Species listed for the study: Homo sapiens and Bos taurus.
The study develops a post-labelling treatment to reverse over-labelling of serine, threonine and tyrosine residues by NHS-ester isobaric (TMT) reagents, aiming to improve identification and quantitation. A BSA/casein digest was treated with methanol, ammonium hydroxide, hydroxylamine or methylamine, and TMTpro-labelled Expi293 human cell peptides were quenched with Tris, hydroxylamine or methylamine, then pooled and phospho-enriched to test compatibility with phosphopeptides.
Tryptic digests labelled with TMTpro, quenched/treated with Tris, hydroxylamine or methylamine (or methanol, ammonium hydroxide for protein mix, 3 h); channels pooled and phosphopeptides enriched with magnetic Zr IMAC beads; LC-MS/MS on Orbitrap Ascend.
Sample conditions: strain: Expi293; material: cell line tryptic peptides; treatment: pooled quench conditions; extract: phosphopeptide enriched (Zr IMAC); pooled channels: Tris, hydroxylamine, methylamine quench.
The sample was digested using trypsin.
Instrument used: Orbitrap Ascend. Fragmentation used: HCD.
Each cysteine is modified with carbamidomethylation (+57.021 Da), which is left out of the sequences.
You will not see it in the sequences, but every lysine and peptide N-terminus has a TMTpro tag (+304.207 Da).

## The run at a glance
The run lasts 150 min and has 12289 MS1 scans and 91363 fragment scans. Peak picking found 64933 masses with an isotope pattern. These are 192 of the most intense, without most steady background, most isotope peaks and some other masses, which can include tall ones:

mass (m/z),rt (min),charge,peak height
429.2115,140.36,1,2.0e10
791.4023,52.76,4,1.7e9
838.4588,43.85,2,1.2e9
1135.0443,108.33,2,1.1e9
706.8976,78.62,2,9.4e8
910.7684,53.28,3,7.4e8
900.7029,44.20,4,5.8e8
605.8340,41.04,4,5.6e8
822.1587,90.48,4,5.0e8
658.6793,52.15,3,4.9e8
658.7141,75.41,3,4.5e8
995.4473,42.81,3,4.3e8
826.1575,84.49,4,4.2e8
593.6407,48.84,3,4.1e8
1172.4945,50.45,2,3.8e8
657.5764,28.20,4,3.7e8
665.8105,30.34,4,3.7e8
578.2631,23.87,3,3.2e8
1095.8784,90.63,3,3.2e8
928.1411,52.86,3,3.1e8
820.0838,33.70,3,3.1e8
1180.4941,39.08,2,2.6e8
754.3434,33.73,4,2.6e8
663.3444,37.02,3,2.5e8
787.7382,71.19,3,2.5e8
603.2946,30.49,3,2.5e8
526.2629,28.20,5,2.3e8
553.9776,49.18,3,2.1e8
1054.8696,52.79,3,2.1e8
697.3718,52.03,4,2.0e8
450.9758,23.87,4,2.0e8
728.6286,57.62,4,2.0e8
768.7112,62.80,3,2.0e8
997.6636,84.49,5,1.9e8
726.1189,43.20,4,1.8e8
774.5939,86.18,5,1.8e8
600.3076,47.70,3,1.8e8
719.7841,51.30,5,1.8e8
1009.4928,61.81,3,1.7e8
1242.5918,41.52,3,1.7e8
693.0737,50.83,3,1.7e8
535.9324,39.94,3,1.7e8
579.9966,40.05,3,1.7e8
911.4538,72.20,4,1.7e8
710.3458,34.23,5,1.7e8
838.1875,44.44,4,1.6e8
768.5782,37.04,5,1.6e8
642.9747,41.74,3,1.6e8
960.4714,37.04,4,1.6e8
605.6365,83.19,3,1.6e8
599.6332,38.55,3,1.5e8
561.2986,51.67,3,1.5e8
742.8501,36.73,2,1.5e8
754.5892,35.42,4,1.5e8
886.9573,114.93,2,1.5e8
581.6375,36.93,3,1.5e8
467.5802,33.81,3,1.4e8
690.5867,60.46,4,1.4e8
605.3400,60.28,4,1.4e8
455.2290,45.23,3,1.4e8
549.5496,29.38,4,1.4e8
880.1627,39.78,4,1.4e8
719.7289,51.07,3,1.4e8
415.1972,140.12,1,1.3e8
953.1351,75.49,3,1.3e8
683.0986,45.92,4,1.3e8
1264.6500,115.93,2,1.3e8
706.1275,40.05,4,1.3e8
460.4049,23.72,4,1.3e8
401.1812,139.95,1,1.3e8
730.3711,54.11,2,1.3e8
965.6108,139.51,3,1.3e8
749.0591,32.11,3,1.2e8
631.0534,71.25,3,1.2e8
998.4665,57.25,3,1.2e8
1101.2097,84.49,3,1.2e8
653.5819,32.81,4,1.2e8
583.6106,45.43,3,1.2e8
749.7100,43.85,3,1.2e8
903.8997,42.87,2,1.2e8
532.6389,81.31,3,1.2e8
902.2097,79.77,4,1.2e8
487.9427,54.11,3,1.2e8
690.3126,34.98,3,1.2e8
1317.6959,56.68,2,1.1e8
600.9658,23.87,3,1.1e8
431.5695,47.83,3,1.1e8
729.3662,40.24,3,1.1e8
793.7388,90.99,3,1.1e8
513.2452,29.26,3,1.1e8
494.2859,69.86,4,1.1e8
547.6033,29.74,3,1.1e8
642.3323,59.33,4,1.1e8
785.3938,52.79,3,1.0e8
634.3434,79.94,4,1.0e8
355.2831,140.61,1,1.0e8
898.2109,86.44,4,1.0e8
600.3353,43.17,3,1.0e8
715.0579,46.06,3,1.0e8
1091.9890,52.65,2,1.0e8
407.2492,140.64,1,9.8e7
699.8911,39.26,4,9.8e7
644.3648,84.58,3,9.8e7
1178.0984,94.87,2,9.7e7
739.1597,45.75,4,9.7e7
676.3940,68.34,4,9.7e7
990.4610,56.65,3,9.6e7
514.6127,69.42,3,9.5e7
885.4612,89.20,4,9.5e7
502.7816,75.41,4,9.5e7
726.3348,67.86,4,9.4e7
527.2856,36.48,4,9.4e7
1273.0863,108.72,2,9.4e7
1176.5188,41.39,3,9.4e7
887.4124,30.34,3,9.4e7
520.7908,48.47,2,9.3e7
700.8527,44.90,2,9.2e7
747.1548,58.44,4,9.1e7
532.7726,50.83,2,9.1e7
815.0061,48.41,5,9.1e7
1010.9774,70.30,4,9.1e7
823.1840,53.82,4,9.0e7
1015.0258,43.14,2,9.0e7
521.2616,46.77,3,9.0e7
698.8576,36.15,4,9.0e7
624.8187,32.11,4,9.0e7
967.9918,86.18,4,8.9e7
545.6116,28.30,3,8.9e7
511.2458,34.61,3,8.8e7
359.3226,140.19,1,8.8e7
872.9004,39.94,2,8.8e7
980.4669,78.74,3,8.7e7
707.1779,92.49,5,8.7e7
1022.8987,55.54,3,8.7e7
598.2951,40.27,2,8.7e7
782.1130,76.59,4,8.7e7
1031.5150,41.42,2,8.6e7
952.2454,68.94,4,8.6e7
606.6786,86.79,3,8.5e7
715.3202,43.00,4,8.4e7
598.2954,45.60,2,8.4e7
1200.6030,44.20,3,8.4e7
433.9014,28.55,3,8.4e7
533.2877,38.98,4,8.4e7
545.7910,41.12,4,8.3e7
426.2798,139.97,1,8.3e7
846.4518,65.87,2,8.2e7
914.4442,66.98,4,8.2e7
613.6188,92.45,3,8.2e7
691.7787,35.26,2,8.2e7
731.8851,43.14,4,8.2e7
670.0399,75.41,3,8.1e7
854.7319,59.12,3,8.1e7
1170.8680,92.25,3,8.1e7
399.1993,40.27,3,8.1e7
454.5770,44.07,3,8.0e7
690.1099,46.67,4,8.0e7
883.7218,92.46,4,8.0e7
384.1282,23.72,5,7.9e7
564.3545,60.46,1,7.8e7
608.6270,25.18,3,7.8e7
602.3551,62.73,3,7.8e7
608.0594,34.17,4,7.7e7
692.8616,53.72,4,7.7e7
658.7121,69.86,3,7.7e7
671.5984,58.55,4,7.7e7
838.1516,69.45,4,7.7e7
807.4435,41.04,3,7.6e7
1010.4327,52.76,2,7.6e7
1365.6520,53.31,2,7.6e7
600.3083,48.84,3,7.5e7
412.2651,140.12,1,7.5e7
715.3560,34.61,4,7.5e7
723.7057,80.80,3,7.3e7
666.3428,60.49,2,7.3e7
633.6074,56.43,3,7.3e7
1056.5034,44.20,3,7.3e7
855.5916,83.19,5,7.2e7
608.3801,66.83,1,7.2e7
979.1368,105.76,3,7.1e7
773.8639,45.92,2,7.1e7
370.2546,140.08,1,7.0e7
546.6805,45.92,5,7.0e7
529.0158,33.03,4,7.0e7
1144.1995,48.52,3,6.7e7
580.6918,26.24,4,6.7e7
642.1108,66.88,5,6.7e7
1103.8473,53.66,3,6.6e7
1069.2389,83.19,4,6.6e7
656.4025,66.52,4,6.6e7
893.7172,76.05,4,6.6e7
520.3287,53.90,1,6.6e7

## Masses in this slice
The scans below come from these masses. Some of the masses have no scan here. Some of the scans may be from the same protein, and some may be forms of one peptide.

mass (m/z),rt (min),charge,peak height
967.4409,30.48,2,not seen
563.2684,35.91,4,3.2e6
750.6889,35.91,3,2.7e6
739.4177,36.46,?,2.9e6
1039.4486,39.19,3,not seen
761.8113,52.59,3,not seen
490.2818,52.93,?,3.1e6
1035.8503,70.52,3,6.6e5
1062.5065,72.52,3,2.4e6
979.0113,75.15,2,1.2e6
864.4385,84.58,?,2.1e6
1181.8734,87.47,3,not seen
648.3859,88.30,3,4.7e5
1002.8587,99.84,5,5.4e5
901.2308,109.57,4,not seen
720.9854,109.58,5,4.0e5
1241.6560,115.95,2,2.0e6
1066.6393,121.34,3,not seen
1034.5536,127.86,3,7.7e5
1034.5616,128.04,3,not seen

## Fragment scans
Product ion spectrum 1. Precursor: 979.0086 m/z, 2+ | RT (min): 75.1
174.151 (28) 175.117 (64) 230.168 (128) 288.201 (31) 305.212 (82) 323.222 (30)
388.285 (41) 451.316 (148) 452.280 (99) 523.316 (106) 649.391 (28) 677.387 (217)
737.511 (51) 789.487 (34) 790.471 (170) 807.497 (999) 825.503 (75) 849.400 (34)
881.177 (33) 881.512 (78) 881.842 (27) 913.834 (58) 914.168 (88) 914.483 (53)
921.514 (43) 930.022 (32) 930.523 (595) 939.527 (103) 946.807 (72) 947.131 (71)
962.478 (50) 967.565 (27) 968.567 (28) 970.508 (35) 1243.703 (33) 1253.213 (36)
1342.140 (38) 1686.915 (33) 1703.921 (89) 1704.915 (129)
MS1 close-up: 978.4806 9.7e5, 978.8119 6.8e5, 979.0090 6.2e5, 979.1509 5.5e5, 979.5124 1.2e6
Peak identities: 451.316 -> y1 +K | 967.565 -> y7 | 930.022 -> prec-H3PO4²⁺ | 970.508 -> prec-NH3²⁺ | 305.212 -> cleaved tag | 968.567 -> y7 M+1
Possible identities:
1) S(ph)QSFGVASASSIK (outside chance)
2) SQS(ph)FGVASASSIK (outside chance)

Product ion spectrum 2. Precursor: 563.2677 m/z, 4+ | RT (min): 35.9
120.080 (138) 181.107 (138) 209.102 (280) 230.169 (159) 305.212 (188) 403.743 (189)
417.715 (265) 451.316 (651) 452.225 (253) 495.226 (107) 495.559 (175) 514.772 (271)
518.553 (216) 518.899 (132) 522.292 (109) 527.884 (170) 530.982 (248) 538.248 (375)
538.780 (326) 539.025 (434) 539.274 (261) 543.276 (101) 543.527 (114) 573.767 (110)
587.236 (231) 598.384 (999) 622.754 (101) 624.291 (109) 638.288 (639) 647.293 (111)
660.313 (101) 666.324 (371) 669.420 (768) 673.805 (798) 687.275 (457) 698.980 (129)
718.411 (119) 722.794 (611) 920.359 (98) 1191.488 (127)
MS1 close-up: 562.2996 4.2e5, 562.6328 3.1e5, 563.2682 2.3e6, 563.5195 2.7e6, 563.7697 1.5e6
Peak identities: 451.316 -> y1 +K | 598.384 -> y2 +F | 669.420 -> y3 +A | 403.743 -> y4²⁺ +H | 417.715 -> b4²⁺ | 587.236 -> b7²⁺ +S(ph)GD | 622.754 -> b8²⁺ +A | 687.275 -> b9²⁺ +E | 722.794 -> b10²⁺ +A | 527.884 -> b11³⁺ +H | 452.225 -> b5-H3PO4²⁺ | 538.248 -> b7-H3PO4²⁺ | 573.767 -> b8-H3PO4²⁺ | 638.288 -> b9-H3PO4²⁺ | 673.805 -> b10-H3PO4²⁺ | 181.107 -> internal AH-CO | 209.102 -> internal AH | 120.080 -> F immonium | 305.212 -> cleaved tag
Possible identities:
1) EREDS(ph)GDAEAHAFK (secure)

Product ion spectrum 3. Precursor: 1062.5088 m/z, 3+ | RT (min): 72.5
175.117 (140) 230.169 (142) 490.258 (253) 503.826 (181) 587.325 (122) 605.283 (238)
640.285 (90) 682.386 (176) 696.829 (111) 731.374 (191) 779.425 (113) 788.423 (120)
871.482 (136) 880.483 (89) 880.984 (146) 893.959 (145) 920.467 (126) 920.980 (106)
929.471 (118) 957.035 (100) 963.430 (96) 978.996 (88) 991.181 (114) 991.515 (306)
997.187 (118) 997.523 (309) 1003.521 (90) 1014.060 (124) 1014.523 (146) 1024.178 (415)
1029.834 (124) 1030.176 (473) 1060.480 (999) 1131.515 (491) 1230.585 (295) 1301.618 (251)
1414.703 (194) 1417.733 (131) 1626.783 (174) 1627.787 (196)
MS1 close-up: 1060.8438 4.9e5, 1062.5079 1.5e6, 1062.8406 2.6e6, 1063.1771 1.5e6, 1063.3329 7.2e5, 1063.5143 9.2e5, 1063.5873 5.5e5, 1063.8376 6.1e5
Peak identities: 175.117 -> y1 +R | 490.258 -> y4 +EVS | 605.283 -> y5 +D | 963.430 -> y9 | 1060.480 -> y10 +P | 1131.515 -> y11 +A | 1230.585 -> y12 +V | 1301.618 -> y13 +A | 1414.703 -> y14 +L | 1626.783 -> y16 +PD | 503.826 -> b4-H3PO4²⁺ | 587.325 -> b5-H3PO4²⁺ | 731.374 -> b8-H3PO4²⁺ | 893.959 -> b11-H3PO4²⁺ | 929.471 -> b12-H3PO4²⁺ | 1014.523 -> b14-H3PO4²⁺ | 1627.787 -> y16 M+1
Possible identities:
1) S(ph)KSIS(ph)SSNPDLAVAPGSVDDEVSR (uncertain)
2) SKS(ph)IS(ph)SSNPDLAVAPGSVDDEVSR (outside chance)
3) S(ph)KS(ph)ISSSNPDLAVAPGSVDDEVSR (outside chance)
4) S(ph)KSISSS(ph)NPDLAVAPGSVDDEVSR (outside chance)

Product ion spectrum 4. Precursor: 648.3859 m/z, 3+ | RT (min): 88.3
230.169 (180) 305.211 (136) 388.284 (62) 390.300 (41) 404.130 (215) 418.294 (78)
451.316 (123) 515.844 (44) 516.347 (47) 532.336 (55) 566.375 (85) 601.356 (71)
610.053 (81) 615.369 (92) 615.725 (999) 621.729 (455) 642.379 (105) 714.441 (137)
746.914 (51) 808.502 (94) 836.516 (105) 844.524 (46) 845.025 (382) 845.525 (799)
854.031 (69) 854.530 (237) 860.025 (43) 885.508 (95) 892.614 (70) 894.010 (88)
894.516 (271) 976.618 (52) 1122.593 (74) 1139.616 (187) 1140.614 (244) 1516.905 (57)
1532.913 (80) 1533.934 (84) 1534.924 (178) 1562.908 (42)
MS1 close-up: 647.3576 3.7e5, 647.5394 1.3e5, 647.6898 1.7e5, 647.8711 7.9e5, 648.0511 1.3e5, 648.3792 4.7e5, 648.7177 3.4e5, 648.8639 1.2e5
Peak identities: 451.316 -> y1 +K | 515.844 -> y3²⁺ +FK | 418.294 -> b1 +I | 532.336 -> b2 +N | 746.914 -> b7²⁺ | 601.356 -> b3-H3PO4 | 714.441 -> b4-H3PO4 | 390.300 -> a1 | 615.725 -> prec-H3PO4³⁺ | 642.379 -> prec-H2O³⁺ | 305.211 -> cleaved tag | 516.347 -> y3²⁺ M+1
Possible identities:
1) INS(ph)LTFKK (probable)

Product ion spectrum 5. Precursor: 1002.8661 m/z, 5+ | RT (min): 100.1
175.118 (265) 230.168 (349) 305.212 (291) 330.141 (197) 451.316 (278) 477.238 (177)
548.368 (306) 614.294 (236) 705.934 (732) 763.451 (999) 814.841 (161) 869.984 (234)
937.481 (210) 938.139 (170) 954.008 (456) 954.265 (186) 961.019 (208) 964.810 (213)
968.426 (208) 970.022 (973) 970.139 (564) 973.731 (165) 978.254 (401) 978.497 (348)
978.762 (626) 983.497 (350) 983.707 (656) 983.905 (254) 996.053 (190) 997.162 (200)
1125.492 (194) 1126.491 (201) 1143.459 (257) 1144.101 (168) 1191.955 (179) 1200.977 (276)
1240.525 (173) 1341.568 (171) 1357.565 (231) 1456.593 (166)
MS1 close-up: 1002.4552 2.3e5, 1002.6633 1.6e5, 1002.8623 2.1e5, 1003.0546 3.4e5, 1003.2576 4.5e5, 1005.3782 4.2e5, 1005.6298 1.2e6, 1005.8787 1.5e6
Peak identities: 175.118 -> y1 +R | 477.238 -> y4 +STN | 614.294 -> y5 +H | 1125.492 -> y10 | 1240.525 -> y11 +D | 1341.568 -> y12 +T | 1456.593 -> y13 +D | 814.841 -> y15²⁺ +TA | 705.934 -> b8²⁺ | 763.451 -> b9²⁺ +D | 970.022 -> b13²⁺ | 1143.459 -> y21-NH3²⁺ | 1357.565 -> y25-NH3²⁺ | 961.019 -> b13-H2O²⁺ | 305.212 -> cleaved tag | 1126.491 -> y10 M+1
Possible identities:
1) SSISSVLKDPDSNPY(ph)SLLDNTESDQTADTDASESHHSTNR isolated at M+1 (outside chance)
2) SSISSVLKDPDSNPYSLLDNTES(ph)DQTADTDASESHHSTNR isolated at M+1 (outside chance)
3) SSISSVLKDPDSNPYS(ph)LLDNTESDQTADTDASESHHSTNR isolated at M+1 (outside chance)
4) SSISSVLKDPDS(ph)NPYSLLDNTESDQTADTDASESHHSTNR isolated at M+1 (outside chance)

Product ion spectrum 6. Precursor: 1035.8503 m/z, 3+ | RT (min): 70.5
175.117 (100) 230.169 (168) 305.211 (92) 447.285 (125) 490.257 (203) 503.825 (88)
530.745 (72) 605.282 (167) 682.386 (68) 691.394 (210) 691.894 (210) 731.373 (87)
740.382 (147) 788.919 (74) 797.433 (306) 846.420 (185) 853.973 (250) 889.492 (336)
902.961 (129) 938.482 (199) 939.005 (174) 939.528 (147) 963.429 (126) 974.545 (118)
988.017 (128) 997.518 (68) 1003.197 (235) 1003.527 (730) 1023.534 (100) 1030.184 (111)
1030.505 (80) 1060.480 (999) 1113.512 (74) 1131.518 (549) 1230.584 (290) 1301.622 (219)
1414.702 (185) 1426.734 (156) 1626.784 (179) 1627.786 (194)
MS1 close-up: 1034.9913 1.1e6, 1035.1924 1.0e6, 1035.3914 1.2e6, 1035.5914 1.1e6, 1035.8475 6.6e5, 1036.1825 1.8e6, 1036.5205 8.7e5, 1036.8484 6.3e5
Peak identities: 175.117 -> y1 +R | 490.257 -> y4 +EVS | 605.282 -> y5 +D | 963.429 -> y9 | 1060.480 -> y10 +P | 530.745 -> y10²⁺ | 1131.518 -> y11 +A | 1230.584 -> y12 +V | 1301.622 -> y13 +A | 1414.702 -> y14 +L | 1626.784 -> y16 +PD | 740.382 -> b8²⁺ | 846.420 -> b10²⁺ +PD | 902.961 -> b11²⁺ +L | 938.482 -> b12²⁺ +A | 988.017 -> b13²⁺ +V | 1023.534 -> b14²⁺ +A | 1113.512 -> y11-H2O | 447.285 -> b3-H3PO4²⁺ | 503.825 -> b4-H3PO4²⁺ | 691.394 -> b8-H3PO4²⁺ | 731.373 -> b8-H2O²⁺ | 797.433 -> b10-H3PO4²⁺ | 853.973 -> b11-H3PO4²⁺ | 889.492 -> b12-H3PO4²⁺ | 974.545 -> b14-H3PO4²⁺ | 1003.197 -> prec-H3PO4³⁺ | 305.211 -> cleaved tag | 691.894 -> b8-H3PO4²⁺ M+1 | 1003.527 -> prec-H3PO4³⁺ M+1 | 1627.786 -> y16 M+1
Possible identities:
1) S(ph)KSISSSNPDLAVAPGSVDDEVSR (favoured)
2) SKS(ph)ISSSNPDLAVAPGSVDDEVSR (outside chance)

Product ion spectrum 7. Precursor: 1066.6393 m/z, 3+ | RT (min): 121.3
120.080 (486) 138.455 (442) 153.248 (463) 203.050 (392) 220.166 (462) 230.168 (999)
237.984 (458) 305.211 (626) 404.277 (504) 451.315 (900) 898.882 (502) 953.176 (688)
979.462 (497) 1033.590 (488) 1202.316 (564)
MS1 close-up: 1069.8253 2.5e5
Peak identities: no assignments
Possible identities: unidentified

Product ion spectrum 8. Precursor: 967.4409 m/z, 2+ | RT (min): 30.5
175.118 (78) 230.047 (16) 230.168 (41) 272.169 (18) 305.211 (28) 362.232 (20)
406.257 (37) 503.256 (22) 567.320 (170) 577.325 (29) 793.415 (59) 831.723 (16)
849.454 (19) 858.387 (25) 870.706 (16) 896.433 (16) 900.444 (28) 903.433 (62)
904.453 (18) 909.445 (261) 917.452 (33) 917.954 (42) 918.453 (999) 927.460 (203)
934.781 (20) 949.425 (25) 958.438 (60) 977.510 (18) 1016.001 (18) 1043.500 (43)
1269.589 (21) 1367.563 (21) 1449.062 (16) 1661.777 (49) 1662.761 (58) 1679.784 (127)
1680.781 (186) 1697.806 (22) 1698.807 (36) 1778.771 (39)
Peak identities: 175.118 -> y1 +R | 272.169 -> y2 +P | 567.320 -> y5 +PPT | 793.415 -> y7 +PE | 362.232 -> b1 +G | 577.325 -> b3 +QS | 917.452 -> b7 | 1367.563 -> b11 | 900.444 -> b7-NH3 | 1043.500 -> b9-H3PO4 | 1269.589 -> b11-H3PO4 | 1661.777 -> b15-H3PO4 | 918.453 -> prec-H3PO4²⁺ | 958.438 -> prec-H2O²⁺ | 305.211 -> cleaved tag
Possible identities:
1) GQSPAGDGS(ph)PEPPTPR (probable)

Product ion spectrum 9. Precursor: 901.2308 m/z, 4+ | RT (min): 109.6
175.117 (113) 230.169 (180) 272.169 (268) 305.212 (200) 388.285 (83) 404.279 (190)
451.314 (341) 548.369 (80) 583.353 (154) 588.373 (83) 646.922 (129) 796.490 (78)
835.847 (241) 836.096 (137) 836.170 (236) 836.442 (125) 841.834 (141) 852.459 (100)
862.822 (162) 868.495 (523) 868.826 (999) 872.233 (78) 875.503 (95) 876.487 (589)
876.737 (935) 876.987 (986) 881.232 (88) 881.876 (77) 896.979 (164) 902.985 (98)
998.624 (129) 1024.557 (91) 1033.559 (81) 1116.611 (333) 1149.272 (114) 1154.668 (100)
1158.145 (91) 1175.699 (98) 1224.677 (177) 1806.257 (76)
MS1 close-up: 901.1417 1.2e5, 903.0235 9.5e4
Peak identities: 451.314 -> y1 +K | 588.373 -> y2 +H | 998.624 -> y6 | 404.279 -> b1 +V | 646.922 -> b6²⁺ | 796.490 -> b9²⁺ +GLE | 1033.559 -> b13²⁺ | 1024.557 -> b13-H2O²⁺ | 876.487 -> prec-H3PO4⁴⁺ | 305.212 -> cleaved tag | 876.737 -> prec-H3PO4⁴⁺ M+1 | 876.987 -> prec-H3PO4⁴⁺ M+2
Possible identities:
1) VKLTLEGLEEDDDDRVS(ph)PTVLHK isolated at M+1 (probable)

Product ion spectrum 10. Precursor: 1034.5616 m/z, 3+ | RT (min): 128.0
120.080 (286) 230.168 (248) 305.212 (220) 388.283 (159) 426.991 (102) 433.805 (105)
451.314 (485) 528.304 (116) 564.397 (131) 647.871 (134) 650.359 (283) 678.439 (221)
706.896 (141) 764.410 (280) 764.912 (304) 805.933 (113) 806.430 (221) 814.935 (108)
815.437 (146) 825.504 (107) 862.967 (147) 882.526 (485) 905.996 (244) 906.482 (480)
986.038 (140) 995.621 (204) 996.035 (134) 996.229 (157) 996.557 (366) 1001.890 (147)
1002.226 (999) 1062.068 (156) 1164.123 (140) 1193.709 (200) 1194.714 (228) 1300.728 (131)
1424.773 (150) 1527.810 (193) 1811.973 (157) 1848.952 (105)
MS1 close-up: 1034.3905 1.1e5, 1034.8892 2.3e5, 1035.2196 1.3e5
Peak identities: 451.314 -> y1 +K | 564.397 -> y2 +I | 678.439 -> y3 +N | 825.504 -> y4 +F | 882.526 -> y5 +G | 1193.709 -> y8 +PTL | 650.359 -> b6²⁺ | 706.896 -> b7²⁺ +I | 1527.810 -> b8 +D | 764.410 -> b8²⁺ | 814.935 -> b9²⁺ +T | 805.933 -> b9-H2O²⁺ | 862.967 -> b10-NH3²⁺ | 1001.890 -> prec-H3PO4³⁺ | 120.080 -> F immonium | 305.212 -> cleaved tag | 764.912 -> b8²⁺ M+1 | 815.437 -> b9²⁺ M+1 | 1194.714 -> y8 M+1
Possible identities:
1) KFNGEDIDTIS(ph)PTLGFNIK (probable)

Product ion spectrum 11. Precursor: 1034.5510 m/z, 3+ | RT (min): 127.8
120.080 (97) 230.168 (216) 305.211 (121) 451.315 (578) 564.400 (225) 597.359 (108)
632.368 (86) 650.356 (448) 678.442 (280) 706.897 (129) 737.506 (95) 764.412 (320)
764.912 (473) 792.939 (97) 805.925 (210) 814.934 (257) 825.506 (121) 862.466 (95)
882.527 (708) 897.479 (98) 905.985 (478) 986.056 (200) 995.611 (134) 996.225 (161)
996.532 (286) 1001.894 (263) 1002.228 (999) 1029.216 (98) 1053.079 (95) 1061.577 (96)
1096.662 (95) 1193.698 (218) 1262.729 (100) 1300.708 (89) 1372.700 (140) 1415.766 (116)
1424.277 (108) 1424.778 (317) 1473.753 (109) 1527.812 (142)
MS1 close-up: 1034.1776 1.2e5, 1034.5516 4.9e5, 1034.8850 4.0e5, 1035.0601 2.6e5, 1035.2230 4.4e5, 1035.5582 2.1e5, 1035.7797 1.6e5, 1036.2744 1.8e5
Same precursor as scan 10 and at about the same time. Recurring here: that scan's b8²⁺, b9²⁺, y1, y2, y3, y4, y5 and y8.
Peak identities: 451.315 -> y1 +K | 564.400 -> y2 +I | 678.442 -> y3 +N | 825.506 -> y4 +F | 882.527 -> y5 +G | 995.611 -> y6 +L | 1096.662 -> y7 +T | 1193.698 -> y8 +P | 597.359 -> y8²⁺ | 737.506 -> b1 +K | 650.356 -> b6²⁺ | 706.897 -> b7²⁺ +I | 1527.812 -> b8 +D | 764.412 -> b8²⁺ | 814.934 -> b9²⁺ +T | 1262.729 -> y9-H3PO4 | 805.925 -> b9-H2O²⁺ | 862.466 -> b10-H2O²⁺ | 905.985 -> b11-H3PO4²⁺ | 1061.577 -> b14-H3PO4²⁺ | 1001.894 -> prec-H3PO4³⁺ | 120.080 -> F immonium | 305.211 -> cleaved tag | 764.912 -> b8²⁺ M+1
Possible identities:
1) KFNGEDIDTIS(ph)PTLGFNIK (probable)

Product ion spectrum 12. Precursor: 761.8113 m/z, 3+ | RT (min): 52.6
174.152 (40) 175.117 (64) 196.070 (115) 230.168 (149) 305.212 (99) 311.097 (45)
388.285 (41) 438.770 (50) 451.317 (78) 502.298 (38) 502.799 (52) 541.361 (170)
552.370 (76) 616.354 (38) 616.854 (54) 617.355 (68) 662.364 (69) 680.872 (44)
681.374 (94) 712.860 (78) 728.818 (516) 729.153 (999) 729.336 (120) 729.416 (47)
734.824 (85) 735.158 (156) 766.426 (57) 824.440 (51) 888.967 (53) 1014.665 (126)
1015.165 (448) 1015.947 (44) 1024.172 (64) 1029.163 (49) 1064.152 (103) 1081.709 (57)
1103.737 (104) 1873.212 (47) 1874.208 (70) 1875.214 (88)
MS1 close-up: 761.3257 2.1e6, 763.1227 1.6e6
Peak identities: 175.117 -> y1 +R | 616.354 -> y8-H2O²⁺ | 305.212 -> cleaved tag | 616.854 -> y8-H2O²⁺ M+1 | 617.355 -> y8-H2O²⁺ M+2
Possible identities:
1) KVVVPPEKAM(ox)TR (outside chance)
2) KKDFDTALK isolated at M+1 (outside chance)

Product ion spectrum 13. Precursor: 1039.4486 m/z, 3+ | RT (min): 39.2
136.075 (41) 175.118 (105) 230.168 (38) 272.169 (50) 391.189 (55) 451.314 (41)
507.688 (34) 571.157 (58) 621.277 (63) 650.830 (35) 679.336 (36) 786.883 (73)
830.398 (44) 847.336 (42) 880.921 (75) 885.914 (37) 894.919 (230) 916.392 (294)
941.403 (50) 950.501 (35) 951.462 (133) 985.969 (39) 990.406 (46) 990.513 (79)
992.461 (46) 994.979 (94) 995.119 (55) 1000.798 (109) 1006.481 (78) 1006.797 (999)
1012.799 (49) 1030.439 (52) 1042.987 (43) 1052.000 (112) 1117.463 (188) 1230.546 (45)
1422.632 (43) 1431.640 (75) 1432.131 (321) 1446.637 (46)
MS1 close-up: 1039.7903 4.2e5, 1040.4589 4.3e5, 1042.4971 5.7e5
Peak identities: 175.118 -> y1 +R | 391.189 -> y3 +SE | 621.277 -> y5 +TE | 507.688 -> y8²⁺ +PS(ph)E | 650.830 -> b9²⁺ | 679.336 -> b10²⁺ +G | 786.883 -> b12²⁺ +TN | 830.398 -> b13²⁺ +S | 894.919 -> b14²⁺ +E | 951.462 -> b15²⁺ +L | 994.979 -> b16²⁺ +S | 1052.000 -> b17²⁺ +N | 916.392 -> y8-H3PO4 | 1030.439 -> y9-H3PO4 | 1117.463 -> y10-H3PO4 | 1230.546 -> y11-H3PO4 | 1446.637 -> y13-H3PO4 | 941.403 -> y17-H3PO4²⁺ | 885.914 -> b14-H2O²⁺ | 985.969 -> b16-H2O²⁺ | 1042.987 -> b17-H2O²⁺ | 1422.632 -> b24-H3PO4²⁺ | 1006.797 -> prec-H3PO4³⁺ | 136.075 -> Y immonium
Possible identities:
1) RGPNYTSGYGTNSELSNPS(ph)ETESER (probable)

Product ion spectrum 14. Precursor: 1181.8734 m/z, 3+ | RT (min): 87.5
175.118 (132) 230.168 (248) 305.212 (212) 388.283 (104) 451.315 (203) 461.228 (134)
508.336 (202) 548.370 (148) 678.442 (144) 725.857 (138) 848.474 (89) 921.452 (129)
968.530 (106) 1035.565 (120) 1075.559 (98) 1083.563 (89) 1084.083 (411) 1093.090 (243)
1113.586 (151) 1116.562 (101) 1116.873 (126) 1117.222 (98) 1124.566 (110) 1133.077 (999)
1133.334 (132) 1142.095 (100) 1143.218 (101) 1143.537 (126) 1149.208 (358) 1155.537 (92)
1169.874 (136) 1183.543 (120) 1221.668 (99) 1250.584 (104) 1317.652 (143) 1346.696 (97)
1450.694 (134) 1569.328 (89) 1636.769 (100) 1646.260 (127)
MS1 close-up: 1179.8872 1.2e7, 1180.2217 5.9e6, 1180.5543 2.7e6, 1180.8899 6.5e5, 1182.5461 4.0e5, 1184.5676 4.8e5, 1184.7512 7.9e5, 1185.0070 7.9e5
Peak identities: 451.315 -> y1 +K | 508.336 -> y2 +G | 678.442 -> y4 +GL | 1035.565 -> y7 +NEN | 1221.668 -> y9 +SV | 921.452 -> b5 | 461.228 -> b5²⁺ | 1450.694 -> b10 | 725.857 -> b10²⁺ | 1317.652 -> b9-H2O | 1149.208 -> prec-H3PO4³⁺ | 305.212 -> cleaved tag
Possible identities:
1) RTDEDAVLMDGMTES(ph)DTASVNENGLGK (uncertain)
2) RTDEDAVLMDGMTESDT(ph)ASVNENGLGK (outside chance)
3) RTDEDAVLMDGMT(ph)ESDTASVNENGLGK (outside chance)

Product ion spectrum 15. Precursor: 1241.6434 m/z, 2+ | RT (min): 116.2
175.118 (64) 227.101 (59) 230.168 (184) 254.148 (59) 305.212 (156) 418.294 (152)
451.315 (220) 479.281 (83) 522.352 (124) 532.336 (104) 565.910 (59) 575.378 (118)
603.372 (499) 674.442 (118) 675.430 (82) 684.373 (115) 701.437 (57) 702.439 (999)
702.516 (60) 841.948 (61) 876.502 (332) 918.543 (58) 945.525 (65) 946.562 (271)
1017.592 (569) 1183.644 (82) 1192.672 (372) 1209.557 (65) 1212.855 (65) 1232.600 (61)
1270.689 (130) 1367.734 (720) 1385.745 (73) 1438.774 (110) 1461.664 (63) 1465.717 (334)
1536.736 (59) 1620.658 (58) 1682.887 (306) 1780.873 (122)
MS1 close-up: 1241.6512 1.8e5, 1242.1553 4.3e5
Peak identities: 451.315 -> y1 +K | 522.352 -> y2 +A | 876.502 -> y5 +PEQ | 1465.717 -> y10 | 1536.736 -> y11 +A | 1780.873 -> y13 +PF | 418.294 -> b1 +L | 532.336 -> b3 +GG | 603.372 -> b4 +A | 702.439 -> b5 +V | 946.562 -> b7 +PF | 1017.592 -> b8 +A | 945.525 -> y6-H3PO4 | 1270.689 -> y9-H3PO4 | 1367.734 -> y10-H3PO4 | 684.373 -> y10-H3PO4²⁺ | 1438.774 -> y11-H3PO4 | 1682.887 -> y13-H3PO4 | 841.948 -> y13-H3PO4²⁺ | 575.378 -> a4 | 674.442 -> a5 | 1192.672 -> prec-H3PO4²⁺ | 227.101 -> internal PE | 305.212 -> cleaved tag
Possible identities:
1) LGGAVPFAPPEVS(ph)PEQAK (probable)

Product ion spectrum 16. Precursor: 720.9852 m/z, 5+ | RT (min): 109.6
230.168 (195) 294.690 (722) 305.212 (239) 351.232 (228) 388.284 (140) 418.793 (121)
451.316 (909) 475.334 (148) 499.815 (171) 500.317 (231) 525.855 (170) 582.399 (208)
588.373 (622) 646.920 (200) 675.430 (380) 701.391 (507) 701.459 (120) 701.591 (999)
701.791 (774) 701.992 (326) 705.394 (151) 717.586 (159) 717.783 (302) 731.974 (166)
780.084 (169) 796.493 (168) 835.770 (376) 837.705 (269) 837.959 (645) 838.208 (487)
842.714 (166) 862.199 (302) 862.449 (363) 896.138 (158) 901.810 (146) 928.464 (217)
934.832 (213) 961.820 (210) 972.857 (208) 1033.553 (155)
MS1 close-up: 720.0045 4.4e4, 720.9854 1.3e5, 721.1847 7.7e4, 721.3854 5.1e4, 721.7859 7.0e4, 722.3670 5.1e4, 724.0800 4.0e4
Peak identities: 451.316 -> y1 +K | 588.373 -> y2 +H | 294.690 -> y2²⁺ | 701.459 -> y3 +L | 351.232 -> y3²⁺ | 499.815 -> y6²⁺ +PTV | 418.793 -> b2²⁺ +VK | 475.334 -> b3²⁺ +L | 525.855 -> b4²⁺ +T | 582.399 -> b5²⁺ +L | 646.920 -> b6²⁺ +E | 675.430 -> b7²⁺ +G | 731.974 -> b8²⁺ +L | 796.493 -> b9²⁺ +E | 1033.553 -> b13²⁺ | 701.391 -> prec-H3PO4⁵⁺ | 717.586 -> prec-NH3⁵⁺ | 305.212 -> cleaved tag | 701.591 -> prec-H3PO4⁵⁺ M+1 | 701.791 -> prec-H3PO4⁵⁺ M+2 | 701.992 -> prec-H3PO4⁵⁺ M+3 | 717.783 -> prec-NH3⁵⁺ M+1
Possible identities:
1) VKLTLEGLEEDDDDRVS(ph)PTVLHK (probable)

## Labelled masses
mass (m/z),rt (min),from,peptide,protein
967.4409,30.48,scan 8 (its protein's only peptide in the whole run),GQSPAGDGS(ph)PEPPTPR,NOL6 (rests on one peptide)
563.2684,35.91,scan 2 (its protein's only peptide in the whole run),EREDS(ph)GDAEAHAFK,BRD7 (rests on one peptide)
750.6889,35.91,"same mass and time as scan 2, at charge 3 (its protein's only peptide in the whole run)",EREDS(ph)GDAEAHAFK,BRD7 (rests on one peptide)
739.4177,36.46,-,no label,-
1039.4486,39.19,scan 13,RGPNYTSGYGTNSELSNPS(ph)ETESER,FXR1
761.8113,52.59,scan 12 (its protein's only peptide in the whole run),KVVVPPEKAM(ox)TR (only a guess),"CFAP221, if the peptide is right (rests on one peptide)"
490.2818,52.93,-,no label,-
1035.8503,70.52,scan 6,S(ph)KSISSSNPDLAVAPGSVDDEVSR (site uncertain),DOCK6
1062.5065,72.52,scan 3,S(ph)KSIS(ph)SSNPDLAVAPGSVDDEVSR (site uncertain),DOCK6
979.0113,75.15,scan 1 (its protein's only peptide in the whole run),S(ph)QSFGVASASSIK (only a guess),"SMTNL2, if the peptide is right (rests on one peptide)"
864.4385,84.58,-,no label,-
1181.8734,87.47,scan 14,RTDEDAVLMDGMTES(ph)DTASVNENGLGK (site uncertain),a variant or close relative of FXR1
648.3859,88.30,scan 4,INS(ph)LTFKK,DOCK6
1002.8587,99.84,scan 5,SSISSVLKDPDSNPY(ph)SLLDNTESDQTADTDASESHHSTNR isolated at M+1 (only a guess),"FXR1, if the peptide is right"
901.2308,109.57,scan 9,VKLTLEGLEEDDDDRVS(ph)PTVLHK isolated at M+1,GPCPD1
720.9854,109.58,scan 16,VKLTLEGLEEDDDDRVS(ph)PTVLHK,GPCPD1
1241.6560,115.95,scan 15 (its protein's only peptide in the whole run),LGGAVPFAPPEVS(ph)PEQAK,Uncharacterized protein FLJ45252 (Q6ZSR9) (rests on one peptide)
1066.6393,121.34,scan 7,no label,-
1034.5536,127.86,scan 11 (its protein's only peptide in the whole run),KFNGEDIDTIS(ph)PTLGFNIK,ARL2 (rests on one peptide)
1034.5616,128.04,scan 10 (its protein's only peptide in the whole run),KFNGEDIDTIS(ph)PTLGFNIK,ARL2 (rests on one peptide)

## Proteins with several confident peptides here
- Scans 3, 4 and 6: 2 peptides of Dedicator of cytokinesis protein 6 (DOCK6, Q96HP0). These scans cover residues 878-901 and 1306-1313 of its 2047 residues.
- Scans 13 and 14: 2 peptides of RNA-binding protein FXR1 (FXR1, P51114) or of its close relatives. Scan 5 may belong here too.